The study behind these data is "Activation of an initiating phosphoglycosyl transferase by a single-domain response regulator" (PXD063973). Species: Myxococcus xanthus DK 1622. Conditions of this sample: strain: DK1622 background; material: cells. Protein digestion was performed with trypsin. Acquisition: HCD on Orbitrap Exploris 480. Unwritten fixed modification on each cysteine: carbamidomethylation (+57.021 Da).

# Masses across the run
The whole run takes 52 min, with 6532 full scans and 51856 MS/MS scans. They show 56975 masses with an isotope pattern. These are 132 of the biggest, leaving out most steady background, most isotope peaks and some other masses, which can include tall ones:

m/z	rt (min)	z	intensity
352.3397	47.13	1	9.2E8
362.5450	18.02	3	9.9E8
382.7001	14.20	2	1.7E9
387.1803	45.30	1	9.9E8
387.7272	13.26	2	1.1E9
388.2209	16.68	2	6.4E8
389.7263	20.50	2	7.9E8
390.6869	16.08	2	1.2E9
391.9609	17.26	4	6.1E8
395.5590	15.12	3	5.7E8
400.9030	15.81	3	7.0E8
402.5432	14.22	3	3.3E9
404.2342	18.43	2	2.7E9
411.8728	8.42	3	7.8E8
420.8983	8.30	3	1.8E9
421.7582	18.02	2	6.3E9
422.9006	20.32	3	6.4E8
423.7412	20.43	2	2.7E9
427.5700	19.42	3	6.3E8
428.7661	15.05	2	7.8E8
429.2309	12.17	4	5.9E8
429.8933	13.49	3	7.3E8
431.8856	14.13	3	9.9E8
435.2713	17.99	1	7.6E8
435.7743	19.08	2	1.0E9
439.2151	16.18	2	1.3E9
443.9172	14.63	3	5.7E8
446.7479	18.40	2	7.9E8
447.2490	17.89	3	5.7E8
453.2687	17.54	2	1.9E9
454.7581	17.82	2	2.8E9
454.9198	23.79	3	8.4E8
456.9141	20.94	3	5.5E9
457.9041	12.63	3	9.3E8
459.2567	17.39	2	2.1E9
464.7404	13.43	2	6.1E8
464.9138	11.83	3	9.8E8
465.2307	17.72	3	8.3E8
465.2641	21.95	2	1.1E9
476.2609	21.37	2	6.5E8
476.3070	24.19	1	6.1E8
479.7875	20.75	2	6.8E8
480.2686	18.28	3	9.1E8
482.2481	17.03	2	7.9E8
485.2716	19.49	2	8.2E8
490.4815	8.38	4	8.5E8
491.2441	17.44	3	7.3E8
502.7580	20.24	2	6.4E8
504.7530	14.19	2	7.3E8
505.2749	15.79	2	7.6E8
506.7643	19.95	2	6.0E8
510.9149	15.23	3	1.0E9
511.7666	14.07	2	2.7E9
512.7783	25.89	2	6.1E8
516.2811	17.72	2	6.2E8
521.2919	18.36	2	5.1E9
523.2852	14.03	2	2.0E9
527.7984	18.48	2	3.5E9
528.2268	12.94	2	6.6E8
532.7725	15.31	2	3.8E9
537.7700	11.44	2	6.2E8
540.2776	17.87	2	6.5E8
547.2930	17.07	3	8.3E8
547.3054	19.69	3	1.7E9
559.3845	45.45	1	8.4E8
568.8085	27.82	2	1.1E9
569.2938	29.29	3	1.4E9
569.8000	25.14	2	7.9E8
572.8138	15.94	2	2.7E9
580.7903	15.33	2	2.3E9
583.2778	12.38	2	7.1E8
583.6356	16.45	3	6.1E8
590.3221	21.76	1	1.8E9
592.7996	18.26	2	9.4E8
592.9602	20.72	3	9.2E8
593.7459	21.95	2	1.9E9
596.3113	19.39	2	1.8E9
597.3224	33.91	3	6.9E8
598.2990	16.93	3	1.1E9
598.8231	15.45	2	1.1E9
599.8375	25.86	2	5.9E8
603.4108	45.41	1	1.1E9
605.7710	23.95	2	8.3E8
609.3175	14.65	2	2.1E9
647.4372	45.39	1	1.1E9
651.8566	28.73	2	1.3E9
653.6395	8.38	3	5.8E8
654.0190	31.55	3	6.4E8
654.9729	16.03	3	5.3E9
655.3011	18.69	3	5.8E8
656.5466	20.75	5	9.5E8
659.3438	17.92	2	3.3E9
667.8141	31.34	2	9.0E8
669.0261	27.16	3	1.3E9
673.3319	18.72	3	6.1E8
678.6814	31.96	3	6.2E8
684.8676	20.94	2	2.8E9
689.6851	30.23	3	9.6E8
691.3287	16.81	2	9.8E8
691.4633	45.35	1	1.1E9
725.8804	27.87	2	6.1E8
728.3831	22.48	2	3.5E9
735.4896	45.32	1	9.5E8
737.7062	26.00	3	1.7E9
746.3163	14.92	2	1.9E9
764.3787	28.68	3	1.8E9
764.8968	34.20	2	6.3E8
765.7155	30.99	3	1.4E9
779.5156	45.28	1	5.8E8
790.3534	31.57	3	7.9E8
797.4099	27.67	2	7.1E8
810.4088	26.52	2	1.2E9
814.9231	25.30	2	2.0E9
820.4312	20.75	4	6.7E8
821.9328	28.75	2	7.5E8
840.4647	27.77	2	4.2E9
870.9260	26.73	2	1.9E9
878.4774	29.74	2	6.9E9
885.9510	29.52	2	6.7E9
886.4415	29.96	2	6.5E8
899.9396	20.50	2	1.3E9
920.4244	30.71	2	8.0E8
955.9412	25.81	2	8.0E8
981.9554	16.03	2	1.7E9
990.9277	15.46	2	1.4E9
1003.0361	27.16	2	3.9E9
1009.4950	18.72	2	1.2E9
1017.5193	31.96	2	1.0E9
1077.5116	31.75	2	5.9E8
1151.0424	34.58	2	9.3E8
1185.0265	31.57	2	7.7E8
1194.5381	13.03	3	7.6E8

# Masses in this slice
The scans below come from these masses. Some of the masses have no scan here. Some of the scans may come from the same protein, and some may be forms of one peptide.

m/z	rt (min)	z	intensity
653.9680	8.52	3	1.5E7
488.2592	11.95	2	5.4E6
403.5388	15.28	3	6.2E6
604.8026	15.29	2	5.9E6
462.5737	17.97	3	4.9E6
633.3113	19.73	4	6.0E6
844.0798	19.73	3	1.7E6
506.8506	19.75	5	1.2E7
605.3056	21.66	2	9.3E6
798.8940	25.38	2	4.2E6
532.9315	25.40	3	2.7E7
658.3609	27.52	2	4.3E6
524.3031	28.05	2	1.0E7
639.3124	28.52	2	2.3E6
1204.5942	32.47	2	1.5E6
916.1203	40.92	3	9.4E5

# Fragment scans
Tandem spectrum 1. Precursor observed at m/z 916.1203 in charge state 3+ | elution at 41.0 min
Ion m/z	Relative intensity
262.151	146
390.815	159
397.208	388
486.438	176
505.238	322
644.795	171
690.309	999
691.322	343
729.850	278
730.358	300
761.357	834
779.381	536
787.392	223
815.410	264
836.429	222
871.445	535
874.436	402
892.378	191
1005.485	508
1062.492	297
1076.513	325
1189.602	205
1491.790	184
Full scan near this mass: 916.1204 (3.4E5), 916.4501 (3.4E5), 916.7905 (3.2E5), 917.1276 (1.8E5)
Best candidate: GIPQADHEDVPALDVLAMIAGQGDASR, 90%
From: Peptidase, M16 (Pitrilysin) family (MXAN_1141, Q1DD72)
Peak labels:
| m/z | ion |
|---|---|
| 262.151 | y2+ |
| 505.238 | y5+ |
| 690.309 | y7+ |
| 761.357 | y8+ |
| 874.436 | y9+ |
| 1005.485 | y10+ |
| 1076.513 | y11+ |
| 1189.602 | y12+ |
| 1062.492 | b10+ |
| 729.850 | b14++ |
| 779.381 | b15++ |
| 871.445 | b17++ |
| 397.208 | int(PALD) |

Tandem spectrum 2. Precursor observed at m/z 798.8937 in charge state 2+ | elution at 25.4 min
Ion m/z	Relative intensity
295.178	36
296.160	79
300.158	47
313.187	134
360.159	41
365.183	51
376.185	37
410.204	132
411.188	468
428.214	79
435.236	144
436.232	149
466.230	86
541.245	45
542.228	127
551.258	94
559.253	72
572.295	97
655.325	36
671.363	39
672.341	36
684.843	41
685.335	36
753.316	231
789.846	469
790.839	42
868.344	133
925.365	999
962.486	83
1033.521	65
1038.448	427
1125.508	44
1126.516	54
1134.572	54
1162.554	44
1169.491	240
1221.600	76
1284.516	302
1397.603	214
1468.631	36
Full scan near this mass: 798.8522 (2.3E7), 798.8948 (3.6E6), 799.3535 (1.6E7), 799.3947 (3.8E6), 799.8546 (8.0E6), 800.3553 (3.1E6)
Best candidate: DLFSTAYQVHPYR, 90%
From: Peptidase, M16 (Pitrilysin) family (MXAN_1141, Q1DD72)
Peak labels:
| m/z | ion |
|---|---|
| 435.236 | y3+ |
| 572.295 | y4+ |
| 671.363 | y5+ |
| 962.486 | y7+ |
| 1033.521 | y8+ |
| 1134.572 | y9+ |
| 1221.600 | y10+ |
| 684.843 | y11++ |
| 376.185 | b3+ |
| 1162.554 | b10+ |
Likely co-fragmented peptide: QALDMLGDSDDFNR/2 at m/z 798.85, with b3+ 313.187, b4+ 428.214, y3+ 436.232, y4+ 551.258, b5+ 559.253, b6+ 672.341, y6+ 753.316, y7+ 868.344, y8+ 925.365, y9+ 1038.448, y10+ 1169.491, y11+ 1284.516, y12+ 1397.603, y13+ 1468.631

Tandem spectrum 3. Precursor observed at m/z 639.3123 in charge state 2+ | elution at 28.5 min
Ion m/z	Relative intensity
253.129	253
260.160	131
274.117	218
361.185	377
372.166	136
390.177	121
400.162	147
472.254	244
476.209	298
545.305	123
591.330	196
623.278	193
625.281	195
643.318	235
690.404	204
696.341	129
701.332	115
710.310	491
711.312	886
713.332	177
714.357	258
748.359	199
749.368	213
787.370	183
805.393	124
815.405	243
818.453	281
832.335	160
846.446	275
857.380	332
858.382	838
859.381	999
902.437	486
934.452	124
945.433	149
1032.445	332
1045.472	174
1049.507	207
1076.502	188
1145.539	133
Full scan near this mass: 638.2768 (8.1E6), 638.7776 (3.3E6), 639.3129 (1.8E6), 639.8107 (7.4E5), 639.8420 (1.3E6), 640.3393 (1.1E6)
Against scan 2, this peptide measures about 319.16 Da lighter. Moved by the same mass: that scan's y4+ to 253.129 (y2+ here), y7+ to 643.318 (y5+ here), y8+ to 714.357 (y6+ here), y9+ to 815.405 (y7+ here), y10+ to 902.437 (y8+ here).
Best candidate: DLFSTAYQVHP, 99%
From: Peptidase, M16 (Pitrilysin) family (MXAN_1141, Q1DD72)
Peak labels:
| m/z | ion |
|---|---|
| 253.129 | y2+ |
| 643.318 | y5+ |
| 714.357 | y6+ |
| 815.405 | y7+ |
| 902.437 | y8+ |
| 1049.507 | y9+ |

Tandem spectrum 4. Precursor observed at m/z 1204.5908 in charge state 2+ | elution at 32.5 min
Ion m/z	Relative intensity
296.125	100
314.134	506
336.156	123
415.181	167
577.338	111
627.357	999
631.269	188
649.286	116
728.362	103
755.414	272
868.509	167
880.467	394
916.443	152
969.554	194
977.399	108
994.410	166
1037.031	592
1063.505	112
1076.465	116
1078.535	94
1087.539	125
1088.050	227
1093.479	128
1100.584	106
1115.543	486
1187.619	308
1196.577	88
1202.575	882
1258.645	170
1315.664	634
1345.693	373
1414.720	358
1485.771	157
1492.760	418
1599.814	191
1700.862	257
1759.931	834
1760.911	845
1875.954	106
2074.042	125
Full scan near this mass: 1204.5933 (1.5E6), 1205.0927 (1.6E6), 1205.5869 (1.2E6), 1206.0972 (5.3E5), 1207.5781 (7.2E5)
Best candidate: AYTPTDPGLFSASMTLQPANAVR, 90%
From: Peptidase, M16 (Pitrilysin) family (MXAN_1141, Q1DD72)
Peak labels:
| m/z | ion |
|---|---|
| 627.357 | y6+ |
| 755.414 | y7+ |
| 868.509 | y8+ |
| 969.554 | y9+ |
| 1100.584 | y10+ |
| 1187.619 | y11+ |
| 1258.645 | y12+ |
| 1345.693 | y13+ |
| 1492.760 | y14+ |
| 1759.931 | y17+ |
| 880.467 | y17++ |
| 1037.031 | y20++ |
| 1087.539 | y21++ |
| 336.156 | b3+ |
| 649.286 | b6+ |
| 916.443 | b9+ |
| 1063.505 | b10+ |
| 1078.535 | y21-H2O++ |
| 631.269 | b6-H2O+ |
| 296.125 | int(PTD-H2O) |
| 314.134 | int(PTD) |
| 415.181 | int(TPTD) |
| 1088.050 | y21++ 13C |

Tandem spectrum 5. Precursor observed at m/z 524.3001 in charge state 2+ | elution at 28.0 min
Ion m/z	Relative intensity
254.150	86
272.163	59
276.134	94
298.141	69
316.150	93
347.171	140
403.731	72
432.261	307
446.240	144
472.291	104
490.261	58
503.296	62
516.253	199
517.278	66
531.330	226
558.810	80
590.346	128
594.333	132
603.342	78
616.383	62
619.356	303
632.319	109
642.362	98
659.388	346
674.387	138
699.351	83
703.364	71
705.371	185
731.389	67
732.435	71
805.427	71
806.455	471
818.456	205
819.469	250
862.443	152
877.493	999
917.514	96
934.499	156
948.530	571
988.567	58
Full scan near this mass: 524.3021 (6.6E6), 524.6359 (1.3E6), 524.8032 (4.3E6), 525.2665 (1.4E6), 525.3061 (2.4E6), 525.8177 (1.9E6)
Best candidate: VAAFQVWVK, 90%
From: Peptidase, M16 (Pitrilysin) family (MXAN_1141, Q1DD72)
Peak labels:
| m/z | ion |
|---|---|
| 432.261 | y3+ |
| 531.330 | y4+ |
| 659.388 | y5+ |
| 806.455 | y6+ |
| 403.731 | y6++ |
| 877.493 | y7+ |
| 948.530 | y8+ |
| 517.278 | b5+ |
| 642.362 | y5-NH3+ |
| 276.134 | int(FQ) |
| 347.171 | int(AFQ) |
| 446.240 | int(AFQV) |
Likely co-fragmented peptide: WGMAIDLSR/2 at m/z 524.77, with y4+ 490.261, y5+ 603.342, y6+ 674.387, y7+ 805.427, y8+ 862.443

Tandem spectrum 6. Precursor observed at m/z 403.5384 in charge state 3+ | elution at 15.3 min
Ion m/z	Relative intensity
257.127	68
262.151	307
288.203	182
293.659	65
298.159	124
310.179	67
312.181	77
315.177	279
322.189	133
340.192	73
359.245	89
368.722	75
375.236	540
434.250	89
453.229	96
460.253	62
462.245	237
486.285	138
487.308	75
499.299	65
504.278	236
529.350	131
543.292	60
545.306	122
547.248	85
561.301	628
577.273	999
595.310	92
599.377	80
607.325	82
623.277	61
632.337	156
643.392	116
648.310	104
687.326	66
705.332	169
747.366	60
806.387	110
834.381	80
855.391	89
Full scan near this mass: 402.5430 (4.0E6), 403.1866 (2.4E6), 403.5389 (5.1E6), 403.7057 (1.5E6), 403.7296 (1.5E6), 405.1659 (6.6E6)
Best candidate: RSAFDAGELSR, 99%
From: Peptidase, M16 (Pitrilysin) family (MXAN_1141, Q1DD72)
Peak labels:
| m/z | ion |
|---|---|
| 262.151 | y2+ |
| 375.236 | y3+ |
| 504.278 | y4+ |
| 561.301 | y5+ |
| 632.337 | y6+ |
| 747.366 | y7+ |
| 315.177 | b3+ |
| 462.245 | b4+ |
| 577.273 | b5+ |
| 648.310 | b6+ |
| 705.332 | b7+ |
| 834.381 | b8+ |
| 543.292 | y5-H2O+ |
| 687.326 | b7-H2O+ |
| 434.250 | a4+ |

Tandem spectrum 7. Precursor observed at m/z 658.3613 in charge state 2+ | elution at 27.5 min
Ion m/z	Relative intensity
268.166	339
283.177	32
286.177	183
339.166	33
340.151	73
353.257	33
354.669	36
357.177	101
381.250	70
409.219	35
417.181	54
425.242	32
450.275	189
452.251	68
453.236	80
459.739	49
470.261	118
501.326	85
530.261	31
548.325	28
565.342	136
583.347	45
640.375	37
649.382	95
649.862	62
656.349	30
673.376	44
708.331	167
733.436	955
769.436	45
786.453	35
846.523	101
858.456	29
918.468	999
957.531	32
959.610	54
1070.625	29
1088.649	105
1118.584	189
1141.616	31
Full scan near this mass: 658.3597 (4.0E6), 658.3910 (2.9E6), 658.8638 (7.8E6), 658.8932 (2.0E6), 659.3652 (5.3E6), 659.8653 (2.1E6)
Best candidate: MGLDILGDAVRR, 90%
From: Peptidase, M16 (Pitrilysin) family (MXAN_1141, Q1DD72)
Peak labels:
| m/z | ion |
|---|---|
| 501.326 | y4+ |
| 673.376 | y6+ |
| 786.453 | y7+ |
| 450.275 | y8++ |
| 417.181 | b4+ |
| 530.261 | b5+ |
| 656.349 | y6-NH3+ |
| 769.436 | y7-NH3+ |
Likely co-fragmented peptide: QVELLPAPPPVR/2 at m/z 658.39, with b3+ 357.177, b4+ 470.261, y5+ 565.342, b5+ 583.347, y7+ 733.436, y8+ 846.523, y9+ 959.610, y10+ 1088.649

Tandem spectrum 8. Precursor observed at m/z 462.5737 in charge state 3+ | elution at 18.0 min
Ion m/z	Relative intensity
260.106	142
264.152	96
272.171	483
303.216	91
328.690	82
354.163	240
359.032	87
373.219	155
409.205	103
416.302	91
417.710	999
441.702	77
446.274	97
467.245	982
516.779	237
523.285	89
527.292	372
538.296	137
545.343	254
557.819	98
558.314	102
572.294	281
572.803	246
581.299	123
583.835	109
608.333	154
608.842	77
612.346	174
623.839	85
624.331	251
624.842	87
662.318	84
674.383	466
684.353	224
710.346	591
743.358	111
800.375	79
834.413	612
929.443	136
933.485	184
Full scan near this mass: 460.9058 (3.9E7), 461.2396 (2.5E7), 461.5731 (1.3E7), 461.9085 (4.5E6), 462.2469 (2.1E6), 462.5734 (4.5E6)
Best candidate: EIE(-h2o)VVCEEIKR, 45% or E(-h2o)IEVVCEEIKR, 45%
The fragments leave the site open.
From: Peptidase, M16 (Pitrilysin) family (MXAN_1141, Q1DD72)
Peak labels under the best match:
| m/z | ion |
|---|---|
| 303.216 | y2+ |
| 416.302 | y3+ |
| 545.343 | y4+ |
| 674.383 | y5+ |
| 834.413 | y6+ |
| 417.710 | y6++ |
| 933.485 | y7+ |
| 467.245 | y7++ |
| 516.779 | y8++ |
| 572.294 | y9++ |
| 354.163 | b3+ |
| 328.690 | y5-H2O++ |
| 409.205 | y6-NH3++ |
| 260.106 | int(VC) |

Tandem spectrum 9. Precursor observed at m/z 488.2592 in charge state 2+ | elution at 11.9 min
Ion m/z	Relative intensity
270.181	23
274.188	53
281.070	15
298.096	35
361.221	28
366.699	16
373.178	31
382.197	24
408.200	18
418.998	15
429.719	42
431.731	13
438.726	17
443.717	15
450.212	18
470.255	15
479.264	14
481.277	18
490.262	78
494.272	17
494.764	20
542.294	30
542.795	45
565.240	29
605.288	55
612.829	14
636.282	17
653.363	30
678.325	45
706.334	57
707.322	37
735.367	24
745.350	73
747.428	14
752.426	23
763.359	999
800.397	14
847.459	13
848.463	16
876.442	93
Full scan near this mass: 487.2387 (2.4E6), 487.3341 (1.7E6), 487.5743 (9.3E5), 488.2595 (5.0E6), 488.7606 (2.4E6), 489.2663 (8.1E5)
Best candidate: VIGTDESVR, 99%
From: Peptidase, M16 (Pitrilysin) family (MXAN_1141, Q1DD72)
Peak labels:
| m/z | ion |
|---|---|
| 274.188 | y2+ |
| 361.221 | y3+ |
| 490.262 | y4+ |
| 605.288 | y5+ |
| 706.334 | y6+ |
| 763.359 | y7+ |
| 876.442 | y8+ |
| 438.726 | y8++ |
| 270.181 | b3+ |
| 745.350 | y7-H2O+ |
| 373.178 | y7-H2O++ |
| 429.719 | y8-H2O++ |

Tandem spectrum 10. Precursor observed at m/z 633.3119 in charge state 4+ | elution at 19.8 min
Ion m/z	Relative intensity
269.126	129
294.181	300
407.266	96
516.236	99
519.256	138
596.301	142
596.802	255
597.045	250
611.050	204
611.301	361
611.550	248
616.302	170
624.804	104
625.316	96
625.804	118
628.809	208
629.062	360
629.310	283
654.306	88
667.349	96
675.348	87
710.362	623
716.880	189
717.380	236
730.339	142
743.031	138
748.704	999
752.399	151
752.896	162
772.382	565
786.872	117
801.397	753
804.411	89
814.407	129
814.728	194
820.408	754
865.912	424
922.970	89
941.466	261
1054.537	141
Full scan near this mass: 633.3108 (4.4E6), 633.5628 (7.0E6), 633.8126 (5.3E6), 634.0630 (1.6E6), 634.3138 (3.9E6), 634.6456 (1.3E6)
Best candidate: AGSADERPDQAGLAHLHEHMLFK, 99%
From: Peptidase, M16 (Pitrilysin) family (MXAN_1141, Q1DD72)
Peak labels:
| m/z | ion |
|---|---|
| 294.181 | y2+ |
| 407.266 | y3+ |
| 804.411 | y6+ |
| 941.466 | y7+ |
| 596.301 | y9++ |
| 716.880 | y12++ |
| 752.399 | y13++ |
| 667.349 | y17+++ |
| 710.362 | y18+++ |
| 748.704 | y19+++ |
| 772.382 | y20+++ |
| 801.397 | y21+++ |
| 820.408 | y22+++ |
| 269.126 | b4-H2O+ |
| 730.339 | b15-NH3++ |
| 786.872 | b16-NH3++ |
| 628.809 | p-H2O++++ |
| 629.062 | p-NH3++++ |
| 629.310 | p-NH3++++ 13C |
| 717.380 | y12++ 13C |
| 752.896 | y13++ 13C |

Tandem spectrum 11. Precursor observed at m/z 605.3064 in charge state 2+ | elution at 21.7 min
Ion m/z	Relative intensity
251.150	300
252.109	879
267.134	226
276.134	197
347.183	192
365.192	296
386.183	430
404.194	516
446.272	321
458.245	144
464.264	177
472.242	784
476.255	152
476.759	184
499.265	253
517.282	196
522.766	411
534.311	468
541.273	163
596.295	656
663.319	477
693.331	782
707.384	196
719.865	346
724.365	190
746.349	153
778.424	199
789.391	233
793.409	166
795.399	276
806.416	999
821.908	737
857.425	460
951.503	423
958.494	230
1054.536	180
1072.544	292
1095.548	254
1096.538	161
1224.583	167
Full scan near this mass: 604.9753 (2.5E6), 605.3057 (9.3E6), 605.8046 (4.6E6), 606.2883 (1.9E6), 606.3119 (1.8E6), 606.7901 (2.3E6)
Best candidate: HNLVNDIHTF, 99%
From: Peptidase, M16 (Pitrilysin) family (MXAN_1141, Q1DD72)
Peak labels:
| m/z | ion |
|---|---|
| 267.134 | y2+ |
| 404.194 | y3+ |
| 517.282 | y4+ |
| 746.349 | y6+ |
| 958.494 | y8+ |
| 1072.544 | y9+ |
| 252.109 | b2+ |
| 365.192 | b3+ |
| 464.264 | b4+ |
| 693.331 | b6+ |
| 806.416 | b7+ |
| 472.242 | b8++ |
| 522.766 | b9++ |
| 386.183 | y3-H2O+ |
| 499.265 | y4-H2O+ |
| 1054.536 | y9-H2O+ |
| 347.183 | b3-H2O+ |
| 789.391 | b7-NH3+ |
| 778.424 | a7+ |
| 596.295 | p-H2O++ |
| 251.150 | int(IH) |

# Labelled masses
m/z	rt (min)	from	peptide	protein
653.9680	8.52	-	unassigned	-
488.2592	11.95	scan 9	VIGTDESVR	Peptidase, M16 (Pitrilysin) family (Q1DD72)
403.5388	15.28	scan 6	RSAFDAGELSR	Peptidase, M16 (Pitrilysin) family (Q1DD72)
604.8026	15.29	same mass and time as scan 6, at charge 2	RSAFDAGELSR	Peptidase, M16 (Pitrilysin) family (Q1DD72)
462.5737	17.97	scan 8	EIE(-h2o)VVCEEIKR (site uncertain)	Peptidase, M16 (Pitrilysin) family (Q1DD72)
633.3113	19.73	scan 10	AGSADERPDQAGLAHLHEHMLFK	Peptidase, M16 (Pitrilysin) family (Q1DD72)
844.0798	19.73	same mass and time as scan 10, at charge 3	AGSADERPDQAGLAHLHEHMLFK	Peptidase, M16 (Pitrilysin) family (Q1DD72)
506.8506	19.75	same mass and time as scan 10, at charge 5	AGSADERPDQAGLAHLHEHMLFK	Peptidase, M16 (Pitrilysin) family (Q1DD72)
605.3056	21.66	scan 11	HNLVNDIHTF	Peptidase, M16 (Pitrilysin) family (Q1DD72)
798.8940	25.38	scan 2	DLFSTAYQVHPYR	Peptidase, M16 (Pitrilysin) family (Q1DD72)
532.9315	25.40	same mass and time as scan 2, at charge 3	DLFSTAYQVHPYR	Peptidase, M16 (Pitrilysin) family (Q1DD72)
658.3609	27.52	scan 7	MGLDILGDAVRR	Peptidase, M16 (Pitrilysin) family (Q1DD72)
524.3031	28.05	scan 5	VAAFQVWVK	Peptidase, M16 (Pitrilysin) family (Q1DD72)
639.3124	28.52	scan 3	DLFSTAYQVHP	Peptidase, M16 (Pitrilysin) family (Q1DD72)
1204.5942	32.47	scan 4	AYTPTDPGLFSASMTLQPANAVR	Peptidase, M16 (Pitrilysin) family (Q1DD72)
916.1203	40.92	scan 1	GIPQADHEDVPALDVLAMIAGQGDASR	Peptidase, M16 (Pitrilysin) family (Q1DD72)

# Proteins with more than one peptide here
- Scans 1, 2, 3, 4, 5, 6, 7, 8, 9, 10 and 11: 11 peptides of Peptidase, M16 (Pitrilysin) family (MXAN_1141, Q1DD72). These scans cover residues 90-121, 164-196, 208-220, 223-231, 314-340 and 349-381 of its 934 residues.